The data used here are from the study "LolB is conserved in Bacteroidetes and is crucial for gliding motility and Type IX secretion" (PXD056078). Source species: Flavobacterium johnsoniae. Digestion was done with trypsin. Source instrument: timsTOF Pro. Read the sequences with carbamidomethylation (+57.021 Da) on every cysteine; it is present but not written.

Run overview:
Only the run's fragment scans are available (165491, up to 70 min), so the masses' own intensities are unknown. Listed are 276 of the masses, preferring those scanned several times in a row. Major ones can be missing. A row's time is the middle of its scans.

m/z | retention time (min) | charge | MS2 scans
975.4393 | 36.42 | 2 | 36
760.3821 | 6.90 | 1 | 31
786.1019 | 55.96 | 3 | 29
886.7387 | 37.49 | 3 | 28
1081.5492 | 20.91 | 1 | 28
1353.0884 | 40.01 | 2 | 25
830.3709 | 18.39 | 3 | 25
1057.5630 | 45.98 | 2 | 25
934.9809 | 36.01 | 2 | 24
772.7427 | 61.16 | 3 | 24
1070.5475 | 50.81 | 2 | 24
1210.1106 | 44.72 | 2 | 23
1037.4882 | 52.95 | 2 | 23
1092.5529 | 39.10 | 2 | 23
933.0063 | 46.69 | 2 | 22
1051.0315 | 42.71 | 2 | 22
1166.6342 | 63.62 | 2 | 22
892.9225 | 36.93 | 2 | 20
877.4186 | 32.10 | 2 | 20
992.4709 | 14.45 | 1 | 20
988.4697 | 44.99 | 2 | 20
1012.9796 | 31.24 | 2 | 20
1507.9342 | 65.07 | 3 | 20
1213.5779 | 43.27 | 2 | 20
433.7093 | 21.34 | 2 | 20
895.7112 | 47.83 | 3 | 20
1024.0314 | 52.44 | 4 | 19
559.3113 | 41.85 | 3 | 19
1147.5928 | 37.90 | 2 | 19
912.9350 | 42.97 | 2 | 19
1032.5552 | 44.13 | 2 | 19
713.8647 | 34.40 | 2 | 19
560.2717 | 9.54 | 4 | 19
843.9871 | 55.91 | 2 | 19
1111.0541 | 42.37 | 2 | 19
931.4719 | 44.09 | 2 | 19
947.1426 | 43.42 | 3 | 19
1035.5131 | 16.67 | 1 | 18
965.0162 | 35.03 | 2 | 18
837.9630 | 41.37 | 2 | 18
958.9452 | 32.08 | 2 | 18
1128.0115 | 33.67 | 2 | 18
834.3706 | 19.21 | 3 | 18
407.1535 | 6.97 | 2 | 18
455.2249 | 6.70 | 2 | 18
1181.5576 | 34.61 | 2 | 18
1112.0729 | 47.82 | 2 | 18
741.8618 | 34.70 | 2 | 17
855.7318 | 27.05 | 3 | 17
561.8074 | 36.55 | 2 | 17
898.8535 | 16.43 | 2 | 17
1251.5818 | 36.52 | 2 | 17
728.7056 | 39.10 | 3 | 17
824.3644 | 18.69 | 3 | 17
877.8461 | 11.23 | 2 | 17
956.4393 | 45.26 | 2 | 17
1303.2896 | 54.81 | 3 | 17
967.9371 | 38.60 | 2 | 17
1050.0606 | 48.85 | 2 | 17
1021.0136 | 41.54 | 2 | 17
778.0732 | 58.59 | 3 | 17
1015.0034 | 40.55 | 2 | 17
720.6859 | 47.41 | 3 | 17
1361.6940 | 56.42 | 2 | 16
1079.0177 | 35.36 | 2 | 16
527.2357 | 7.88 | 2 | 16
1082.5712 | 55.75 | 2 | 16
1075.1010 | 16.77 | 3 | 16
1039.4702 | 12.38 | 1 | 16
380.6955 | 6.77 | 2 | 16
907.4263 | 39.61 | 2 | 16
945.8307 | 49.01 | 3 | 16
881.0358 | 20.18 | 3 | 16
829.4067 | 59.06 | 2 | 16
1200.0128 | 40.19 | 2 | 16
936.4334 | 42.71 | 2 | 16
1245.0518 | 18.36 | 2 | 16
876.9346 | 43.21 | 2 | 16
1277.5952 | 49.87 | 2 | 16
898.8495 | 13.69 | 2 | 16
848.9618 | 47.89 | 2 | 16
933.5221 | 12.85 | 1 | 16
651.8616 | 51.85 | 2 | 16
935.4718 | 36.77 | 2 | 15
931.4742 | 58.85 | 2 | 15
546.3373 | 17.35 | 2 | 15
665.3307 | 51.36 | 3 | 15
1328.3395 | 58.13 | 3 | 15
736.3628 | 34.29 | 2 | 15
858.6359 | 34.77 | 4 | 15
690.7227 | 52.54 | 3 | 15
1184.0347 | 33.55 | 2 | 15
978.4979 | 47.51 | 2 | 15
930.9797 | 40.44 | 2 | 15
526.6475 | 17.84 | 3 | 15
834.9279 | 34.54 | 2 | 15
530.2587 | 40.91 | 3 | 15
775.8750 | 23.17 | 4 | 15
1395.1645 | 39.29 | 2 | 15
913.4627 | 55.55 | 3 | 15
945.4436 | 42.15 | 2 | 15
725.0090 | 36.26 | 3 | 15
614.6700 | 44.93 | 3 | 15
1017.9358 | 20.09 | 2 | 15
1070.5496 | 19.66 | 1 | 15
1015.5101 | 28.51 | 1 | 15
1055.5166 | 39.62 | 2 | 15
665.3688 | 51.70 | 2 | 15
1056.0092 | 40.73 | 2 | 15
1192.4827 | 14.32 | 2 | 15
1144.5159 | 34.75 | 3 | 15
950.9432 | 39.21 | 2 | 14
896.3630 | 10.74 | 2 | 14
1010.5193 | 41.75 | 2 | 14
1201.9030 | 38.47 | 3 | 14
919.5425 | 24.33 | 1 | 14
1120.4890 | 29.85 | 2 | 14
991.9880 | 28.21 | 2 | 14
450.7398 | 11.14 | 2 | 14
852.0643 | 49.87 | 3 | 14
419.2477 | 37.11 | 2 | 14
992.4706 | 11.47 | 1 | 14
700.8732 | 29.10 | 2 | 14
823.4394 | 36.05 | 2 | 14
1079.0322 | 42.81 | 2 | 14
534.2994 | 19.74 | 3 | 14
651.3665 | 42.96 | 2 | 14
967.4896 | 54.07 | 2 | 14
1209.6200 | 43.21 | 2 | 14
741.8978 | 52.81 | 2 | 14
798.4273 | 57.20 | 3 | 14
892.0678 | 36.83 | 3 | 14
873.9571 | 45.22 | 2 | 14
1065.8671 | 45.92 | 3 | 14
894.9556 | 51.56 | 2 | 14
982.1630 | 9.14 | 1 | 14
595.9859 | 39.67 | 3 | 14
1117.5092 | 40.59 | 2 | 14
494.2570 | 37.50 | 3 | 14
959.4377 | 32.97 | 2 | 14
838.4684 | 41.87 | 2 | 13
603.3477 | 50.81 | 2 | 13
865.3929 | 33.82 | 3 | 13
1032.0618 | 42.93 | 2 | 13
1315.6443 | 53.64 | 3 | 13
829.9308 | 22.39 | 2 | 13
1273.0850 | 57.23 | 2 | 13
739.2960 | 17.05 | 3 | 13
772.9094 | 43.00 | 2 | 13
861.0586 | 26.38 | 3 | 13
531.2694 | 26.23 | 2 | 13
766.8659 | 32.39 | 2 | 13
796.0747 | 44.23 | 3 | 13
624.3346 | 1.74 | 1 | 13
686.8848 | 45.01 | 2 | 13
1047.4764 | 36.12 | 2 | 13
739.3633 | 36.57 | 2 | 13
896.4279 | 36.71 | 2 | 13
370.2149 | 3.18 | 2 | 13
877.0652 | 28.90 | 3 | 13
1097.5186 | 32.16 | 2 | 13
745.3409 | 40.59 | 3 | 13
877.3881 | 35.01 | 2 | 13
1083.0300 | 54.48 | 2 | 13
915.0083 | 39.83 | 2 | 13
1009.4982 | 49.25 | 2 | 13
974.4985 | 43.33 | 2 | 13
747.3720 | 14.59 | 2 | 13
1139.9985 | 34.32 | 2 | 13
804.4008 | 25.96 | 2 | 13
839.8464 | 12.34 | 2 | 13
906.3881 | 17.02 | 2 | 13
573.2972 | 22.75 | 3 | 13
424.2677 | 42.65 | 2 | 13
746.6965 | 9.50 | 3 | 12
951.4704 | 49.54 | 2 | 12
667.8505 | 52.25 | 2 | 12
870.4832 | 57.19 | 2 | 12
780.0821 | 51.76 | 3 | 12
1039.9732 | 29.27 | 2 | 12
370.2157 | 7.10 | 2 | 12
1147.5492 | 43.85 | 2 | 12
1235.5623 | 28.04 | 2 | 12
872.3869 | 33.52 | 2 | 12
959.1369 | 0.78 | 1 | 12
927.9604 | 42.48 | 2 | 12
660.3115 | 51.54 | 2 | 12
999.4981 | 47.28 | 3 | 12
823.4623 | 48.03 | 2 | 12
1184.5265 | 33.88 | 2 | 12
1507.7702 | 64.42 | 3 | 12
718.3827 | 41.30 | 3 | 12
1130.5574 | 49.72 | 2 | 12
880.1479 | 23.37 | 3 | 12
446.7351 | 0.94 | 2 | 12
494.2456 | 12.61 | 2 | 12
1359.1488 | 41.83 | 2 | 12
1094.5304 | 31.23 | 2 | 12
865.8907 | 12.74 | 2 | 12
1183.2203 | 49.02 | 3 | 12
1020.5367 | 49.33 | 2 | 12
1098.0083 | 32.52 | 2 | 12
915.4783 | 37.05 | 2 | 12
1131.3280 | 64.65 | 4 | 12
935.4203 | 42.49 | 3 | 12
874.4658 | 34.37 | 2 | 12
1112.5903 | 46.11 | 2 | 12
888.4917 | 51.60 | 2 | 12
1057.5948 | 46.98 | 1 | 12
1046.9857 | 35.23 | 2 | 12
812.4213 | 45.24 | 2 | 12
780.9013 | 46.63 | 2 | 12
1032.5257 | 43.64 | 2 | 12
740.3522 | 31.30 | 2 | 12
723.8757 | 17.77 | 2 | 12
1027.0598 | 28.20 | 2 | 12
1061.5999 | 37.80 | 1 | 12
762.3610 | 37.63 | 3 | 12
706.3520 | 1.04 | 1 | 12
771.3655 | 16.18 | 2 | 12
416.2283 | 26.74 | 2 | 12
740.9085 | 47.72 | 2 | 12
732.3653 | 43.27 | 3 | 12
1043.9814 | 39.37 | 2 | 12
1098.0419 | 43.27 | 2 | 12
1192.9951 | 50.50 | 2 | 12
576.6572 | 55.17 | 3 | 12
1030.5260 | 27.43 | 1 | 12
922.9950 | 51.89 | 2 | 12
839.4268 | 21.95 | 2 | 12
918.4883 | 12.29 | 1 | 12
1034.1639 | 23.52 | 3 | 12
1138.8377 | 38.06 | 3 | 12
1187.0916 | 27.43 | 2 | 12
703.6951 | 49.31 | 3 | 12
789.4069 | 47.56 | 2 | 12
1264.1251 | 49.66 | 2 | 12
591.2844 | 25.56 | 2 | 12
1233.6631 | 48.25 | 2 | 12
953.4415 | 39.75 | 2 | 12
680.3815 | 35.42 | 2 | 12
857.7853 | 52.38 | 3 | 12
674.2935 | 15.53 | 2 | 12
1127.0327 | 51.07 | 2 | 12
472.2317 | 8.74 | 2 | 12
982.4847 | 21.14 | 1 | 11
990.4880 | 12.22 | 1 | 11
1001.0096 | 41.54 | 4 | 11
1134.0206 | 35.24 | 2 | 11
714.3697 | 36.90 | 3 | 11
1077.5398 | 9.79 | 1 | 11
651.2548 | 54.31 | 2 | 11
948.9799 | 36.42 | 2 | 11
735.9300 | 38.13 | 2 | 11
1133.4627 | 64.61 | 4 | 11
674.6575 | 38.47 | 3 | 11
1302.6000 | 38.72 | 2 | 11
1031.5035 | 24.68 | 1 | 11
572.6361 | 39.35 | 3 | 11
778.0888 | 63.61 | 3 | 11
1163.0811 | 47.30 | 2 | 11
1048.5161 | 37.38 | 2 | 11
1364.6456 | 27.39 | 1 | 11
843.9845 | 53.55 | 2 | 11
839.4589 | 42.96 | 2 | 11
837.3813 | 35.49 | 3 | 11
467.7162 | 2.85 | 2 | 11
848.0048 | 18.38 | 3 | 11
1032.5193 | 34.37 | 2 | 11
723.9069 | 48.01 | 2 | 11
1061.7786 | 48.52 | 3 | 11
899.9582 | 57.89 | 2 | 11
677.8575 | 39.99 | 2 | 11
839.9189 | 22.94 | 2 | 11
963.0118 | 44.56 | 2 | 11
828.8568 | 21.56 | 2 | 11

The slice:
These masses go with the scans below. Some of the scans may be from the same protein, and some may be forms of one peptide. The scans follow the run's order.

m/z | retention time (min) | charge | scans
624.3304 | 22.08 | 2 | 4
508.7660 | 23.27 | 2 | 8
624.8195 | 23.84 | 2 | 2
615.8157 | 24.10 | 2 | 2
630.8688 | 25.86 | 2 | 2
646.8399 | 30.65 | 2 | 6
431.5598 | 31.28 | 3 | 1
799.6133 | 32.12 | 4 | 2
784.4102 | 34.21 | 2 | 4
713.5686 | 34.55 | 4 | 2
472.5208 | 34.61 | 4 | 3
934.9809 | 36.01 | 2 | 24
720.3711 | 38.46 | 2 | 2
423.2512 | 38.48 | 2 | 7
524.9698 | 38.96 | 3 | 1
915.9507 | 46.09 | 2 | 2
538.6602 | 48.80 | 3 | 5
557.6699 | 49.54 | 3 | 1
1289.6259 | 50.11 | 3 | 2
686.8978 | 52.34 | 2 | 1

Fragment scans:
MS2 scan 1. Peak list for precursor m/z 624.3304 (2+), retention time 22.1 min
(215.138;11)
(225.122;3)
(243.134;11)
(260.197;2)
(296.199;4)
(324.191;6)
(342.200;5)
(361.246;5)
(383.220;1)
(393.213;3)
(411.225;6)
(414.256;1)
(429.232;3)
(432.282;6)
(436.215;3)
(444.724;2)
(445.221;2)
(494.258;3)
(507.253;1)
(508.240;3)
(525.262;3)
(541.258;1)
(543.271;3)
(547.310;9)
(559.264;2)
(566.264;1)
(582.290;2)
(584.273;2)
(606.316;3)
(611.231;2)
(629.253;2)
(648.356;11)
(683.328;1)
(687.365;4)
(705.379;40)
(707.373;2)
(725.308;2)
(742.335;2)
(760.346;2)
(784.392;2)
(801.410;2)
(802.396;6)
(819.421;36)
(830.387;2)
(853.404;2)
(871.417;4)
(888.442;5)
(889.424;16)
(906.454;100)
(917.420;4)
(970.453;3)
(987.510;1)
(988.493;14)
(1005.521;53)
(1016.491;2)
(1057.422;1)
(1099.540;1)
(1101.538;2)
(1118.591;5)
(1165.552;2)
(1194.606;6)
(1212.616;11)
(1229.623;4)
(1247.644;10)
Possible identities:
1. ELVSNGTDATLK 99%
Annotation: 215.138 a(2); 225.122 b(2)-18; 243.134 b(2); 260.197 y(2); 324.191 b(3)-18; 342.200 b(3); 361.246 y(3); 411.225 b(4)-18; 429.232 b(4); 432.282 y(4); 444.724 y(9)-18^2+; 445.221 y(9)-17^2+; 494.258 y(10)-18^2+; 525.262 b(5)-18; 543.271 b(5); 547.310 y(5); 582.290 b(6)-18; 648.356 y(6); 687.365 y(7)-18; 705.379 y(7); 801.410 y(8)-18; 802.396 y(8)-17; 819.421 y(8); 888.442 y(9)-18; 889.424 y(9)-17; 906.454 y(9); 970.453 b(10)-18; 987.510 y(10)-18; 988.493 y(10)-17; 1005.521 y(10); 1101.538 b(11); 1247.644 precursor

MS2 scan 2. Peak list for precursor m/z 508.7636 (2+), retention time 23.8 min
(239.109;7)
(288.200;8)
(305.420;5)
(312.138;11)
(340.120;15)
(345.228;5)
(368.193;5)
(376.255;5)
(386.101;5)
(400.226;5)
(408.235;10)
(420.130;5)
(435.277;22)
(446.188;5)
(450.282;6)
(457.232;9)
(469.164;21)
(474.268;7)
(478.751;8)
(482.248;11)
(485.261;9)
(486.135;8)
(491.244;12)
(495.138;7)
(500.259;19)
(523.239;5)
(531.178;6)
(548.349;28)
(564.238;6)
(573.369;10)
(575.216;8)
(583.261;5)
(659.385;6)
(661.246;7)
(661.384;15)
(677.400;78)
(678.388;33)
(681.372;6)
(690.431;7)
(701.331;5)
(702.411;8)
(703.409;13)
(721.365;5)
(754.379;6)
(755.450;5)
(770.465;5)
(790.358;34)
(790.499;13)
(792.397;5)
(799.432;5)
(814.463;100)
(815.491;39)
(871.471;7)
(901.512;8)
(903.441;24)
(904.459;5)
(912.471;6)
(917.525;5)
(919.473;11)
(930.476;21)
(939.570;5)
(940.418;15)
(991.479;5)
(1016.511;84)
Possible identities:
1. SDHEIFLR 98%
Annotation: 288.200 y(2); 340.120 b(3); 435.277 y(3); 469.164 b(4); 548.349 y(4); 564.238 b(5)-18; 659.385 y(5)-18; 677.400 y(5); 814.463 y(6); 912.471 y(7)-17; 1016.511 precursor

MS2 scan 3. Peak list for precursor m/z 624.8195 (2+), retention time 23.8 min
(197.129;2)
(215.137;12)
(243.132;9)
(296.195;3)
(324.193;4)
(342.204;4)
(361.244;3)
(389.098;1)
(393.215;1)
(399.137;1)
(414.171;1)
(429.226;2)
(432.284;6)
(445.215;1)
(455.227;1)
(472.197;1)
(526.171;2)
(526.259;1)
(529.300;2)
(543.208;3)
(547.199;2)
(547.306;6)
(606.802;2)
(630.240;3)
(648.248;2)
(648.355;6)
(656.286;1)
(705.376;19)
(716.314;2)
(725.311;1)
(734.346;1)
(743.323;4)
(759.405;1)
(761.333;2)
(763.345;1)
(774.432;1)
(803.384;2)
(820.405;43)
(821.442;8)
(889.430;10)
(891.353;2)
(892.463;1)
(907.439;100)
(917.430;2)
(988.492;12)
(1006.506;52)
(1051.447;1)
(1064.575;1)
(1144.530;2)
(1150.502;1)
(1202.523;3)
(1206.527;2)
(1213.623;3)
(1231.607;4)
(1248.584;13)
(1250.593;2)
Relative to scan 1, this peptide measures about 0.98 Da heavier. Recurring here: that scan's b(2), b(3), b(4), y(3), y(4), y(5), y(6) and y(7). Moved by the same mass: scan 1's y(8) to 820.405, y(9) to 907.439, y(10) to 1006.506.
Possible identities:
1. ELVSN[Deamidated]GTDATLK 99%
Annotation: 215.137 a(2); 243.132 b(2); 324.193 b(3)-18; 342.204 b(3); 361.244 y(3); 429.226 b(4); 432.284 y(4); 445.215 y(9)-18^2+; 526.259 b(5)-18; 529.300 y(5)-18; 547.306 y(5); 648.355 y(6); 705.376 y(7); 803.384 y(8)-17; 820.405 y(8); 889.430 y(9)-18; 907.439 y(9); 988.492 y(10)-18; 1006.506 y(10)

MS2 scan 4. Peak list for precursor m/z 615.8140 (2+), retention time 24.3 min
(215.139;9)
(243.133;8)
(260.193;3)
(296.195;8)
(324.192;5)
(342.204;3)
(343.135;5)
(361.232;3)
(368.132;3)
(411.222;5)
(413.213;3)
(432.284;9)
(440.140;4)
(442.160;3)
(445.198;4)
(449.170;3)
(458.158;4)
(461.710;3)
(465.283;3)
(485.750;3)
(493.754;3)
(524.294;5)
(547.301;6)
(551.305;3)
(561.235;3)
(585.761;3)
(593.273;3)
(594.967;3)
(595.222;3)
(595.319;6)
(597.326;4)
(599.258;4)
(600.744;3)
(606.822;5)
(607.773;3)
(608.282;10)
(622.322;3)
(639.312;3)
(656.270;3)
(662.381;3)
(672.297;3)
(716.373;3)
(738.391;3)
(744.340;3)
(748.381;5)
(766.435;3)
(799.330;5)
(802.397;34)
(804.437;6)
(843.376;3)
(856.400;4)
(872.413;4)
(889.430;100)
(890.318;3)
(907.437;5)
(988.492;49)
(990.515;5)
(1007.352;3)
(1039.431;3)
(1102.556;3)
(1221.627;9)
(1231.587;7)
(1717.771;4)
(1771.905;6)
Compared with scan 1, this peptide measures about 17.03 Da lighter. Shared peaks include that scan's b(2), b(3), y(2), y(4) and y(5). Moved by the same mass: scan 1's y(8) to 802.397, y(9) to 889.430, y(10) to 988.492.
Possible identities:
1. ELVSN[Ammonia-loss]GTDATLK 70%
Annotation: 215.139 a(2); 243.133 b(2); 260.193 y(2); 324.192 b(3)-18; 342.204 b(3); 411.222 b(4)-18; 432.284 y(4); 485.750 y(10)-18^2+; 547.301 y(5); 802.397 y(8); 872.413 y(9)-17; 889.430 y(9); 988.492 y(10)

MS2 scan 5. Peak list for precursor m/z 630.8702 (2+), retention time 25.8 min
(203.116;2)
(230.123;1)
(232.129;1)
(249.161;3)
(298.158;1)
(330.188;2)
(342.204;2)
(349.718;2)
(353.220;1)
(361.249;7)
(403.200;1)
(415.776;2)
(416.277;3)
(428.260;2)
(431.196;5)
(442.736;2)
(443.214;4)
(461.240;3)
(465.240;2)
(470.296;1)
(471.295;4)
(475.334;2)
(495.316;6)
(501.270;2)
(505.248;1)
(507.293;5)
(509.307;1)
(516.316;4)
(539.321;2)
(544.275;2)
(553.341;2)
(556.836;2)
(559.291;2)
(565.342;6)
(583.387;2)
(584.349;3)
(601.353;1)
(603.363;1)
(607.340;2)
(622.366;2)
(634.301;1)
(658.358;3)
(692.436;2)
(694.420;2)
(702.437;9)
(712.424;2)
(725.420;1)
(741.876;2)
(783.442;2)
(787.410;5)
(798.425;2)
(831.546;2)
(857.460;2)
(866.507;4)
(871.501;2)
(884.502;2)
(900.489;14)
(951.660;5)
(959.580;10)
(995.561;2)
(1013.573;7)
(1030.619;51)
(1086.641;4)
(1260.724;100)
Possible identities:
1. MVAEKVEIITK 99%
Annotation: 342.204 int VEI; 361.249 y(3); 403.200 a(4); 415.776 y(7)^2+; 431.196 b(4); 470.296 int KVEI; 471.295 y(8)-18^2+; 507.293 b(9)^2+; 556.836 y(10)-17^2+; 559.291 b(5); 565.342 y(10)^2+; 603.363 y(5); 658.358 b(6); 702.437 y(6); 787.410 b(7); 900.489 b(8); 959.580 y(8); 995.561 b(9)-18; 1013.573 b(9); 1030.619 y(9); 1260.724 precursor

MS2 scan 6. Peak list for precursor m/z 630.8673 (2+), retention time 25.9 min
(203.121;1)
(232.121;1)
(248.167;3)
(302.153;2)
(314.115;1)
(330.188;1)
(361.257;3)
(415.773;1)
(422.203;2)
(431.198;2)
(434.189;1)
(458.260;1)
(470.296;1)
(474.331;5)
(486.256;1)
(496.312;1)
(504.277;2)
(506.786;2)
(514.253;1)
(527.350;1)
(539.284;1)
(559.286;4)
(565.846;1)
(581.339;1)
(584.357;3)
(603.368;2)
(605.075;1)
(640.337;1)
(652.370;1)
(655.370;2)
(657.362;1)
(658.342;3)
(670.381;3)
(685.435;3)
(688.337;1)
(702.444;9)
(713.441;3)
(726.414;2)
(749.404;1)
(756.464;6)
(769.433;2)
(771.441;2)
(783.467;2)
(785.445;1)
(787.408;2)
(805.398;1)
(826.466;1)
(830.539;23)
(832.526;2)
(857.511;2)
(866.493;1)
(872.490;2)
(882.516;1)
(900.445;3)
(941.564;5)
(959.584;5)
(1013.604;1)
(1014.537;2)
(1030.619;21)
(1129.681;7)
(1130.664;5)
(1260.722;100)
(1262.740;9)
The same precursor as scan 5 and at about the same time. Shared peaks include scan 5's b(4), b(7), y(5), y(6), y(7)^2+, y(8) and y(9).
Possible identities:
1. MVAEKVEIITK 99%
Annotation: 203.121 a(2); 302.153 b(3); 415.773 y(7)^2+; 431.198 b(4); 470.296 int KVEI; 474.331 y(4); 486.256 int EKVE; 603.368 y(5); 702.444 y(6); 787.408 b(7); 830.539 y(7); 941.564 y(8)-18; 959.584 y(8); 1013.604 y(9)-17; 1030.619 y(9); 1129.681 y(10); 1260.722 precursor

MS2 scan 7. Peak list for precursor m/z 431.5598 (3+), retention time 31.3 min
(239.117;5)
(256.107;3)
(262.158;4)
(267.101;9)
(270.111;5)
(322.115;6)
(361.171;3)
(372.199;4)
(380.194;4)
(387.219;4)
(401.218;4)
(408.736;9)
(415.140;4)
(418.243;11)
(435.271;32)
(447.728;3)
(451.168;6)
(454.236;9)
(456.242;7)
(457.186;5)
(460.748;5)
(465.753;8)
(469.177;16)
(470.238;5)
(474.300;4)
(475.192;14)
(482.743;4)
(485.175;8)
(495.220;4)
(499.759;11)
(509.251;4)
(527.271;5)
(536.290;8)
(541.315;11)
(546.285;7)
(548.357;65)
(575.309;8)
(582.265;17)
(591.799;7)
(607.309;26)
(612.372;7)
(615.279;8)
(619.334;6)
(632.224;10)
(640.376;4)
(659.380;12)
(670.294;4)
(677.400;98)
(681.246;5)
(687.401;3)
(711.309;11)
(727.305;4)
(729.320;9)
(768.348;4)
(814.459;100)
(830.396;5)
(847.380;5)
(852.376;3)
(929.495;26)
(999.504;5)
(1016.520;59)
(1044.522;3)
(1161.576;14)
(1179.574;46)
Compared with scan 2, the neutral mass is about 276.14 Da heavier. The peaks in common include that scan's y(3), y(4), y(5) and y(6).
Possible identities:
1. LYSDHEIFLR 99%
Annotation: 380.194 int HEI; 418.243 y(3)-17; 435.271 y(3); 456.242 y(7)-18^2+; 495.220 int DHEI; 499.759 y(8)-18^2+; 548.357 y(4); 677.400 y(5); 727.305 b(6)-18; 814.459 y(6); 929.495 y(7); 1016.520 y(8); 1161.576 y(9)-18; 1179.574 y(9)

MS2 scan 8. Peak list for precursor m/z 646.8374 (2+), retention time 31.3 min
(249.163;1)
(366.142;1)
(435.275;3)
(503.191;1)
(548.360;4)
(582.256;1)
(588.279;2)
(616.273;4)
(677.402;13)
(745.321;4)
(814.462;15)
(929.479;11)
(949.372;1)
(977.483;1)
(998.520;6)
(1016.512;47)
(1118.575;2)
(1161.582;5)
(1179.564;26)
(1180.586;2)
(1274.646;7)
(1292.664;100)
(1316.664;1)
The same neutral mass as scan 7, in a different charge state and at about the same time. The peaks in common include that scan's y(3), y(4), y(5), y(6), y(7) and y(8).
Possible identities:
1. LYSDHEIFLR 99%
Annotation: 249.163 a(2); 435.275 y(3); 503.191 int YSDH; 548.360 y(4); 588.279 a(5); 616.273 b(5); 677.402 y(5); 745.321 b(6); 814.462 y(6); 929.479 y(7); 998.520 y(8)-18; 1016.512 y(8); 1118.575 b(9); 1161.582 y(9)-18; 1292.664 precursor

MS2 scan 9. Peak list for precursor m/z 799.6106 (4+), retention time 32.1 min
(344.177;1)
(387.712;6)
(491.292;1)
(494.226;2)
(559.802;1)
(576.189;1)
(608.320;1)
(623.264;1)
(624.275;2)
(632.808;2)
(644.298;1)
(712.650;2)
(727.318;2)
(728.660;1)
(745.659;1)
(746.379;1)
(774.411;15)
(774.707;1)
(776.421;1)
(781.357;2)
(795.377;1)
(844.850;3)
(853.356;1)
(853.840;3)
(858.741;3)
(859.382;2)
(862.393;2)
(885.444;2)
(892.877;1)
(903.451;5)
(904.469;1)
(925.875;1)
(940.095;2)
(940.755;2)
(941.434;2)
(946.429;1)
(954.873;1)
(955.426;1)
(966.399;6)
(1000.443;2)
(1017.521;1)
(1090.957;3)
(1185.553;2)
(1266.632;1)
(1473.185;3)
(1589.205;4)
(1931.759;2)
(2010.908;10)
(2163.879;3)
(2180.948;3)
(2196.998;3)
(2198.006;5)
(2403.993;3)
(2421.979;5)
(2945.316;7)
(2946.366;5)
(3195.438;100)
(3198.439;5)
Possible identities:
1. SYKDEPAAHWTCDGSPEFTLEPADKTSR 90%
Annotation: 387.712 y(7)^2+; 491.292 y(4); 494.226 b(4); 623.264 b(5); 727.318 b(19)^3+; 774.411 y(7); 844.850 b(15)-17^2+; 853.356 b(15)^2+; 862.393 b(8); 885.444 y(8)-18; 892.877 b(16)-18^2+; 903.451 y(8); 946.429 y(17)-18^2+; 955.426 y(17)^2+; 966.399 b(17)^2+; 1185.553 b(10); 1473.185 y(26)^2+; 1931.759 b(17); 2010.908 y(18); 2196.998 y(19); 2198.006 y(19) isotope; 2403.993 b(21)-18; 2945.316 y(26); 3195.438 precursor

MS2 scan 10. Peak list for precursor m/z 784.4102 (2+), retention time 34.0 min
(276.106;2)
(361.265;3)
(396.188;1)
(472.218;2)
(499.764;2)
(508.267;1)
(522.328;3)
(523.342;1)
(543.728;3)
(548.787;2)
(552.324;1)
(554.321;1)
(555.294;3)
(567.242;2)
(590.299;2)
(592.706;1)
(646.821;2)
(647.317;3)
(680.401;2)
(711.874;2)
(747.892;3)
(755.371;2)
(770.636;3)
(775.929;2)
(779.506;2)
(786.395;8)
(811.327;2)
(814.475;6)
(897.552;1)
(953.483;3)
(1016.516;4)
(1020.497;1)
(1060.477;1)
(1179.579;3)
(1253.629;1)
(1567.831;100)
Relative to scan 7, the neutral mass is about 275.15 Da heavier. Recurring here: scan 7's y(6), y(8) and y(9).
Possible identities:
1. KFLYSDHEIFLR 90%
Annotation: 361.265 a(3); 499.764 y(8)-18^2+; 552.324 b(4); 590.299 y(9)^2+; 711.874 y(11)-17^2+; 814.475 y(6); 1016.516 y(8); 1020.497 b(8); 1179.579 y(9)

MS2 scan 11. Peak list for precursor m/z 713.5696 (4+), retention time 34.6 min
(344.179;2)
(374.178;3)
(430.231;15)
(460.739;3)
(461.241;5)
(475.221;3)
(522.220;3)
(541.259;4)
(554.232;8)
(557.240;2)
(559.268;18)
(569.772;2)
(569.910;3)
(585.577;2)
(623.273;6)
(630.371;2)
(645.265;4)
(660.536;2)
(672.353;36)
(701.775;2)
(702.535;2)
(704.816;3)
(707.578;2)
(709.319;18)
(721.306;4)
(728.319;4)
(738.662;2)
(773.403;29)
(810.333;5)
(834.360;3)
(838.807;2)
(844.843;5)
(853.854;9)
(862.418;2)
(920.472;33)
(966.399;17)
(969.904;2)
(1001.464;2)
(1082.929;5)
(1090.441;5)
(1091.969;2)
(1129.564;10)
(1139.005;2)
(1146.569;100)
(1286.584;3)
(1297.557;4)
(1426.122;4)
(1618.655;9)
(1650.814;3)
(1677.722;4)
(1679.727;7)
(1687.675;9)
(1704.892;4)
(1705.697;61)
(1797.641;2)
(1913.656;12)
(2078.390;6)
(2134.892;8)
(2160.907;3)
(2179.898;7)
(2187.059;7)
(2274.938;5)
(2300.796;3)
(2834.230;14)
Possible identities:
1. SYKDEPAAHWTCDGSPEFTLEPADK 90%
Annotation: 344.179 int TLE; 430.231 y(4); 460.739 y(8)^2+; 475.221 int PEFT; 541.259 y(5)-18; 559.268 y(5); 623.273 b(5); 672.353 y(6); 709.319 precursor-17^4+; 773.403 y(7); 844.843 b(15)-17^2+; 920.472 y(8); 966.399 b(17)^2+; 1090.441 b(19)^2+; 1146.569 y(10); 1286.584 b(11); 1426.122 precursor^2+; 1618.655 b(14); 1687.675 b(15)-18; 1705.697 b(15); 2179.898 b(19); 2274.938 b(20)-18

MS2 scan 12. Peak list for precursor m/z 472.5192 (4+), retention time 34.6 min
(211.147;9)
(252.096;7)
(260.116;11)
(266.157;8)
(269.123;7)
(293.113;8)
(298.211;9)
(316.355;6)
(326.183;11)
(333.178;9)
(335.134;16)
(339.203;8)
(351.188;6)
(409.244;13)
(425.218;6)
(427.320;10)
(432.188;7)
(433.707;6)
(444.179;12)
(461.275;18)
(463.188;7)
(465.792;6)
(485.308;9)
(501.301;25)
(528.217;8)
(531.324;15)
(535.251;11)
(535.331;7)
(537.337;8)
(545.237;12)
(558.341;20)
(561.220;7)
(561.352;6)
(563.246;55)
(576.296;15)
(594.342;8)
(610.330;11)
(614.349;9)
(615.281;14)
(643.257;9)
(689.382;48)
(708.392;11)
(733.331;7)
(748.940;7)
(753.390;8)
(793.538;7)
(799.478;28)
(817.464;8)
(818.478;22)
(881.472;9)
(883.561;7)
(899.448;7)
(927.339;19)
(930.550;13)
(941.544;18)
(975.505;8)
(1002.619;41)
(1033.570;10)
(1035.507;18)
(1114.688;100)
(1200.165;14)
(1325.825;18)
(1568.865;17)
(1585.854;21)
Possible identities:
1. VEYGNPIIAIKIDKEGK 99%
Annotation: 269.123 int GNP; 298.211 int IIA; 333.178 y(3); 335.134 int YGN; 409.244 y(7)^2+; 432.188 int YGNP; 461.275 y(4); 465.792 y(8)^2+; 485.308 int KIDK; 501.301 y(9)^2+; 535.251 a(5); 545.237 b(5)-18; 563.246 b(5); 576.296 y(5); 689.382 y(6); 799.478 y(7)-18; 817.464 y(7); 930.550 y(8); 1114.688 y(10)

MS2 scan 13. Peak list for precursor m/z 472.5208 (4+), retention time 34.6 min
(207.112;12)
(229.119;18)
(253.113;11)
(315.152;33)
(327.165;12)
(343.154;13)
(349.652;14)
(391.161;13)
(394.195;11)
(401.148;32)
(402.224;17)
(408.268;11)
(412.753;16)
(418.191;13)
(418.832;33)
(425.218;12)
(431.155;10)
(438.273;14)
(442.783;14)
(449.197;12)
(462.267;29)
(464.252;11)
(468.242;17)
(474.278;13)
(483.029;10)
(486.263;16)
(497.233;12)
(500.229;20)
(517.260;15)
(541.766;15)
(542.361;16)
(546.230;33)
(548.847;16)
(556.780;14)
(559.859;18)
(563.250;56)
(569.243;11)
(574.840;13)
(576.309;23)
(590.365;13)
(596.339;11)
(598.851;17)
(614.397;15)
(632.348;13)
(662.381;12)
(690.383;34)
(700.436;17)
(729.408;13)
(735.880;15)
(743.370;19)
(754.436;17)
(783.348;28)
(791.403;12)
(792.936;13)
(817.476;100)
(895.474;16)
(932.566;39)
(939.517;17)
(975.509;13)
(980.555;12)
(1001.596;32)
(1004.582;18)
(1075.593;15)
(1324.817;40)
Same precursor as scan 12 and at about the same time. Shared peaks include that scan's b(5), y(5) and y(7).
Possible identities:
1. VEYGNPIIAIKIDKEGK 90%
Annotation: 229.119 b(2); 438.273 int NPII; 449.197 b(4); 546.230 b(5)-17; 548.847 y(10)-18^2+; 563.250 b(5); 576.309 y(5); 614.397 y(11)^2+; 817.476 y(7); 1001.596 y(9); 1324.817 y(12)

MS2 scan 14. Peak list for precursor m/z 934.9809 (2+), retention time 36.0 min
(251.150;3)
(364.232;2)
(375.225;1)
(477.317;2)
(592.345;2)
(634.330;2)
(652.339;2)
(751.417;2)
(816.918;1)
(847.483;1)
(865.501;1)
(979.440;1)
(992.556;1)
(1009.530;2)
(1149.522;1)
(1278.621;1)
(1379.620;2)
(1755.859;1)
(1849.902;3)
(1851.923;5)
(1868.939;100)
Possible identities:
1. IHIIDQGLGMTADEVEK 90%
Annotation: 251.150 b(2); 364.232 b(3); 375.225 y(3); 477.317 b(4); 592.345 b(5); 979.440 y(9); 1755.859 y(16); 1868.939 precursor

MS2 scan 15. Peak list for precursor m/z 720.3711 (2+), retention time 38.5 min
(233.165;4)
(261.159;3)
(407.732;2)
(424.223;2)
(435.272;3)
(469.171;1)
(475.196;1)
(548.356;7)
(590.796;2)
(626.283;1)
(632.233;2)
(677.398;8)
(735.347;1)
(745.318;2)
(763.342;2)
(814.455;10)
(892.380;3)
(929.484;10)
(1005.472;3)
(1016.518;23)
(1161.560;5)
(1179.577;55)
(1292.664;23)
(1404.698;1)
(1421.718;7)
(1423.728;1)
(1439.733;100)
Compared with scan 8, the neutral mass is about 147.07 Da heavier. The peaks in common include that scan's y(3), y(4), y(5), y(6), y(7) and y(8). Moved by the same mass: scan 8's b(5) to 763.342 (b(6) here), b(6) to 892.380 (b(7) here).
Possible identities:
1. FLYSDHEIFLR 99%
Annotation: 233.165 a(2); 261.159 b(2); 407.732 y(6)^2+; 424.223 b(3); 435.272 y(3); 469.171 int SDHE; 548.356 y(4); 626.283 b(5); 677.398 y(5); 735.347 a(6); 763.342 b(6); 814.455 y(6); 892.380 b(7); 929.484 y(7); 1005.472 b(8); 1016.518 y(8); 1161.560 y(9)-18; 1179.577 y(9); 1292.664 y(10); 1439.733 precursor

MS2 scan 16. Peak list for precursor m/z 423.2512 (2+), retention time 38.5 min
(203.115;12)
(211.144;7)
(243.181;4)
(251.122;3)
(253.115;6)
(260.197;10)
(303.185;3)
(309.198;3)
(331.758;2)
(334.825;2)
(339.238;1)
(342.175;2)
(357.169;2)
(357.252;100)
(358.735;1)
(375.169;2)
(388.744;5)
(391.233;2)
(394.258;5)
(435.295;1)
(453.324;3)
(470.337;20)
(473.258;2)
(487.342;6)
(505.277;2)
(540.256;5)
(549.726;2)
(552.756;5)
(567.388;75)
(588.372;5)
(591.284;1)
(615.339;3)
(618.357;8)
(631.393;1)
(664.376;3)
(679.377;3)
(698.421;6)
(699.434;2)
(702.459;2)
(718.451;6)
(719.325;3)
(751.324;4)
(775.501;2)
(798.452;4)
Possible identities:
1. FMPIPIK 99%
Annotation: 211.144 int PI; 251.122 a(2); 260.197 y(2); 339.238 y(3)-18; 357.252 y(3); 470.337 y(4); 567.388 y(5); 698.421 y(6)

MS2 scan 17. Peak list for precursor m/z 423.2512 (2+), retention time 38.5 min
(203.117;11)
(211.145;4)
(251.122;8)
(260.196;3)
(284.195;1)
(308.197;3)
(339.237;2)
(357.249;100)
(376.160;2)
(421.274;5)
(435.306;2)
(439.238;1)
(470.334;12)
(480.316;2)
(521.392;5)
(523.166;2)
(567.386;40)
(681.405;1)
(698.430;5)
Same precursor as scan 16 and at about the same time. Recurring here: that scan's y(2), y(3), y(4), y(5) and y(6).
Possible identities:
1. FMPIPIK 99%
Annotation: 211.145 int PI; 251.122 a(2); 260.196 y(2); 284.195 y(5)^2+; 308.197 int PIP; 339.237 y(3)-18; 357.249 y(3); 439.238 int MPIP; 470.334 y(4); 567.386 y(5); 681.405 y(6)-17; 698.430 y(6)

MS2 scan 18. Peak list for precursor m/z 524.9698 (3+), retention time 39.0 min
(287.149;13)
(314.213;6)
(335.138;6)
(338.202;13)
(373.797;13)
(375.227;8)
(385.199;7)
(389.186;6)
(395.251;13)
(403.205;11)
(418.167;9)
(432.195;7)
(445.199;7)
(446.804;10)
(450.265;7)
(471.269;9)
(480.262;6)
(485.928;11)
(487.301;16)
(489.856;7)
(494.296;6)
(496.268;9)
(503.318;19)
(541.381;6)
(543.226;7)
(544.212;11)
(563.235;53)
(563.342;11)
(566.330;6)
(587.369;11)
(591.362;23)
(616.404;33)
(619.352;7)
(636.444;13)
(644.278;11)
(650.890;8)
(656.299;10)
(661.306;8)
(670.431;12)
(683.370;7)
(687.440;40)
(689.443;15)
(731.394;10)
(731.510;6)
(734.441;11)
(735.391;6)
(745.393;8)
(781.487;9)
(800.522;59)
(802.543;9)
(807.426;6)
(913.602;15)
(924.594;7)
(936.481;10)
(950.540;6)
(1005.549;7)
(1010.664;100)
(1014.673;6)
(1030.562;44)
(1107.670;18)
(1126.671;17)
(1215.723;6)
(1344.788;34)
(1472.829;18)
Compared with scan 12, the neutral mass is about 314.16 Da lighter. Shared peaks include scan 12's b(5). Moved by the same mass: scan 12's y(6) to 375.227 (y(3) here), y(8) to 616.404 (y(5) here), y(10) to 800.522 (y(7) here).
Possible identities:
1. VEYGNPIIAIKIDK 99%
Annotation: 375.227 y(3); 503.318 y(4); 563.235 b(5); 591.362 y(11)^2+; 616.404 y(5); 636.444 int PIIAIK; 687.440 y(6); 800.522 y(7); 913.602 y(8); 1010.664 y(9); 1107.670 y(10)-17; 1344.788 y(12)

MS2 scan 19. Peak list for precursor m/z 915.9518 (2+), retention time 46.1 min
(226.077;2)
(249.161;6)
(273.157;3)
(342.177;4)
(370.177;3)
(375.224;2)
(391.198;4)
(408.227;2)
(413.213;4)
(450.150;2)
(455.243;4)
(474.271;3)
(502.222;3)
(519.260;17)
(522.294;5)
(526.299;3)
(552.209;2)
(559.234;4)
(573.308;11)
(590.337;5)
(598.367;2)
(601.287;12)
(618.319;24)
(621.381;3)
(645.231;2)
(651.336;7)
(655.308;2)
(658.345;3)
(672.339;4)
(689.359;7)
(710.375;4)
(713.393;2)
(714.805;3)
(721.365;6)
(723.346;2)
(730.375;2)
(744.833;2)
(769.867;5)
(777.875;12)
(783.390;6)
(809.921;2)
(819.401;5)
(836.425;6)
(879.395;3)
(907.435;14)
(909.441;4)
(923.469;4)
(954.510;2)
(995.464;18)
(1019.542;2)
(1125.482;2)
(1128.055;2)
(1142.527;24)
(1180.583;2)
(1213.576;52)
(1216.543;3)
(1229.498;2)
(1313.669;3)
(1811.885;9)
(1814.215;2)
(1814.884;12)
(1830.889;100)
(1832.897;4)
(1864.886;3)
Possible identities:
1. YINQVAFSGAEEFLDK 99%
Annotation: 249.161 a(2); 342.177 int NQV; 375.224 y(3); 391.198 b(3); 413.213 int NQVA; 502.222 b(4)-17; 519.260 b(4); 522.294 y(4); 601.287 b(5)-17; 618.319 b(5); 651.336 y(5); 672.339 b(6)-17; 689.359 b(6); 777.875 y(14)^2+; 819.401 b(7)-17; 836.425 b(7); 907.435 precursor-17^2+; 923.469 b(8); 995.464 y(9); 1142.527 y(10); 1180.583 b(11); 1213.576 y(11); 1830.889 precursor

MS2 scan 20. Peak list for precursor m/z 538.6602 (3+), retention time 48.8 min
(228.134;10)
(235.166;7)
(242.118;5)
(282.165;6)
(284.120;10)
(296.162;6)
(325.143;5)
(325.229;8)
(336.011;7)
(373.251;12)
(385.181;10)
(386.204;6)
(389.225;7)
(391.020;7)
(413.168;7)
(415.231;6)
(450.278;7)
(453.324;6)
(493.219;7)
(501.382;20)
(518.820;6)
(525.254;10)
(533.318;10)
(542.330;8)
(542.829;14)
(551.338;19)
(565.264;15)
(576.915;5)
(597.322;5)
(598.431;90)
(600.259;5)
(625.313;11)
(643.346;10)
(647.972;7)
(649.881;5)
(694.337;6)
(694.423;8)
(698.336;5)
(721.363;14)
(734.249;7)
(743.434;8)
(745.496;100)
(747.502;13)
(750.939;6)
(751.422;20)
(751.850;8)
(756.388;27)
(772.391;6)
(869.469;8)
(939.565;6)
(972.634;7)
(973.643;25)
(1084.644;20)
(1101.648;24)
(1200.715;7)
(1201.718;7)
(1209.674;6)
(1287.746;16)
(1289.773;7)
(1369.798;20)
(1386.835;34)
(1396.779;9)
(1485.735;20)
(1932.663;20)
Possible identities:
1. INVSVENIFPLIKK 99%
Annotation: 228.134 b(2); 373.251 y(6)^2+; 501.382 y(4); 542.330 y(9)-18^2+; 542.829 y(9)-17^2+; 551.338 y(9)^2+; 598.431 y(5); 625.313 b(6)-17; 745.496 y(6); 750.939 y(13)^2+; 756.388 b(7); 869.469 b(8); 972.634 y(8); 1084.644 y(9)-17; 1101.648 y(9); 1200.715 y(10); 1201.718 y(10) isotope; 1209.674 b(11)-17; 1287.746 y(11); 1369.798 y(12)-17; 1386.835 y(12)

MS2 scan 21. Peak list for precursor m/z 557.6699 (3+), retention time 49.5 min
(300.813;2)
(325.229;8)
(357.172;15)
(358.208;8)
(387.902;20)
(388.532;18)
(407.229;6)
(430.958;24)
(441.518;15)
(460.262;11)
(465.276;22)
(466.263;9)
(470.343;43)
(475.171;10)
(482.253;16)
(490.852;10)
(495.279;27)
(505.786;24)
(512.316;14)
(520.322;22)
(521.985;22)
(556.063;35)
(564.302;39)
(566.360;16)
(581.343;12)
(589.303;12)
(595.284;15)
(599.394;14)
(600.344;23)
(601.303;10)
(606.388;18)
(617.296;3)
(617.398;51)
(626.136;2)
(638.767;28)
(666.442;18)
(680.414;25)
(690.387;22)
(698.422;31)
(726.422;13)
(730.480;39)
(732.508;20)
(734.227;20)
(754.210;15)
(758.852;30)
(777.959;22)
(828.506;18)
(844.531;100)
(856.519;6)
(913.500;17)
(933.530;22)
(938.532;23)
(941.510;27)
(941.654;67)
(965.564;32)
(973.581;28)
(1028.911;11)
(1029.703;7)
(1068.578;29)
Possible identities:
1. GKINVSVENIFPLIK 90%
Annotation: 470.343 y(4); 512.316 b(5); 581.343 b(6)-18; 617.398 y(5); 680.414 b(7)-18; 698.422 b(7); 730.480 y(6); 844.531 y(7); 941.510 b(9); 973.581 y(8)

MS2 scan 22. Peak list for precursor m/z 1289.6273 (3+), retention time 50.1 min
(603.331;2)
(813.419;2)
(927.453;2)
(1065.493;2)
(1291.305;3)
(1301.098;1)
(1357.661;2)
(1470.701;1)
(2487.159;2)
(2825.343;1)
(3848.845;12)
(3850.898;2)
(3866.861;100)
Possible identities:
1. TETLPKPEDAPEDYVNETVEIDNIINNPNPAWTK 60%
Annotation: 813.419 y(7); 927.453 y(8); 1065.493 b(10)-17; 1470.701 b(26)^2+; 3866.861 precursor

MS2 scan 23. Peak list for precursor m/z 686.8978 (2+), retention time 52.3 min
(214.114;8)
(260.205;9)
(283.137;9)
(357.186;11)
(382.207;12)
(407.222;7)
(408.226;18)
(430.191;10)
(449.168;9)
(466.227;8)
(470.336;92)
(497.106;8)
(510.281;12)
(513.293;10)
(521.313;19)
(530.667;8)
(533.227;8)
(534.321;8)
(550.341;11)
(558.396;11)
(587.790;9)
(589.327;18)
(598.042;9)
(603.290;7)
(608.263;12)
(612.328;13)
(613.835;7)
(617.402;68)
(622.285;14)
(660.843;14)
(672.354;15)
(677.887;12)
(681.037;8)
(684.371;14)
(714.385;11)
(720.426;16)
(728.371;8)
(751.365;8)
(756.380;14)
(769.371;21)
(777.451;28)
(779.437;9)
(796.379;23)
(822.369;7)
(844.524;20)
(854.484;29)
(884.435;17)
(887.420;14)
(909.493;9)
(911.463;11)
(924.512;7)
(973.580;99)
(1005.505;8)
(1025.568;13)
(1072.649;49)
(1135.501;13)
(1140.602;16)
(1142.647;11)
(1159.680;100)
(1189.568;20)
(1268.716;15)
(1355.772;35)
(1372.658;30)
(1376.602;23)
Compared with scan 21, this peptide measures about 298.21 Da lighter. Shared peaks include scan 21's y(4), y(5), y(7) and y(8).
Possible identities:
1. NVSVENIFPLIK 99%
Annotation: 283.137 b(3)-18; 382.207 b(4)-18; 470.336 y(4); 617.402 y(5); 677.887 precursor-18^2+; 756.380 b(7); 844.524 y(7); 973.580 y(8); 1072.649 y(9); 1142.647 y(10)-17; 1159.680 y(10)

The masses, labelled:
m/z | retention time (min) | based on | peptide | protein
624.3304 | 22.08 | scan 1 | ELVSNGTDATLK | Heat shock protein Hsp90 (A5FND0)
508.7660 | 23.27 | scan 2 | SDHEIFLR | Heat shock protein Hsp90 (A5FND0)
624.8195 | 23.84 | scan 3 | ELVSN[Deamidated]GTDATLK | Heat shock protein Hsp90 (A5FND0)
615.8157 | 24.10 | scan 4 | ELVSN[Ammonia-loss]GTDATLK (uncertain) | Heat shock protein Hsp90 (A5FND0), if the peptide is right
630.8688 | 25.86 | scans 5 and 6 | MVAEKVEIITK | Heat shock protein Hsp90 (A5FND0)
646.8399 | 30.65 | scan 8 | LYSDHEIFLR | Heat shock protein Hsp90 (A5FND0)
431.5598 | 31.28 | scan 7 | LYSDHEIFLR | Heat shock protein Hsp90 (A5FND0)
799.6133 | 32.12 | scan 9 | SYKDEPAAHWTCDGSPEFTLEPADKTSR | Heat shock protein Hsp90 (A5FND0)
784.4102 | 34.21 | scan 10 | KFLYSDHEIFLR | Heat shock protein Hsp90 (A5FND0)
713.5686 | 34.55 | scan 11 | SYKDEPAAHWTCDGSPEFTLEPADK | Heat shock protein Hsp90 (A5FND0)
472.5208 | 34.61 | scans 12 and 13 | VEYGNPIIAIKIDKEGK | Heat shock protein Hsp90 (A5FND0)
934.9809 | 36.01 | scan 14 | IHIIDQGLGMTADEVEK | Heat shock protein Hsp90 (A5FND0)
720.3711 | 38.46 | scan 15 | FLYSDHEIFLR | Heat shock protein Hsp90 (A5FND0)
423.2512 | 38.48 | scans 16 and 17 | FMPIPIK | Heat shock protein Hsp90 (A5FND0)
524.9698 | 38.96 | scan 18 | VEYGNPIIAIKIDK | Heat shock protein Hsp90 (A5FND0)
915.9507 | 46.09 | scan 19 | YINQVAFSGAEEFLDK | Heat shock protein Hsp90 (A5FND0)
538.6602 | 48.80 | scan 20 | INVSVENIFPLIKK | Heat shock protein Hsp90 (A5FND0)
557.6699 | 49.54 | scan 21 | GKINVSVENIFPLIK | Heat shock protein Hsp90 (A5FND0)
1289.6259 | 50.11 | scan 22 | TETLPKPEDAPEDYVNETVEIDNIINNPNPAWTK (uncertain) | Heat shock protein Hsp90 (A5FND0), if the peptide is right
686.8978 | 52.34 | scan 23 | NVSVENIFPLIK | Heat shock protein Hsp90 (A5FND0)

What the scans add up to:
- Scans 1, 2, 3, 5, 6, 7, 8, 9, 10, 11, 12, 13, 14, 15, 16, 17, 18, 19, 20, 21 and 23: 16 peptides of Heat shock protein Hsp90 (Fjoh_0260, A5FND0). These scans cover residues 4-42, 54-70, 72-104, 127-165 and 196-202 of its 627 residues. Scans 4 and 22 may belong here too.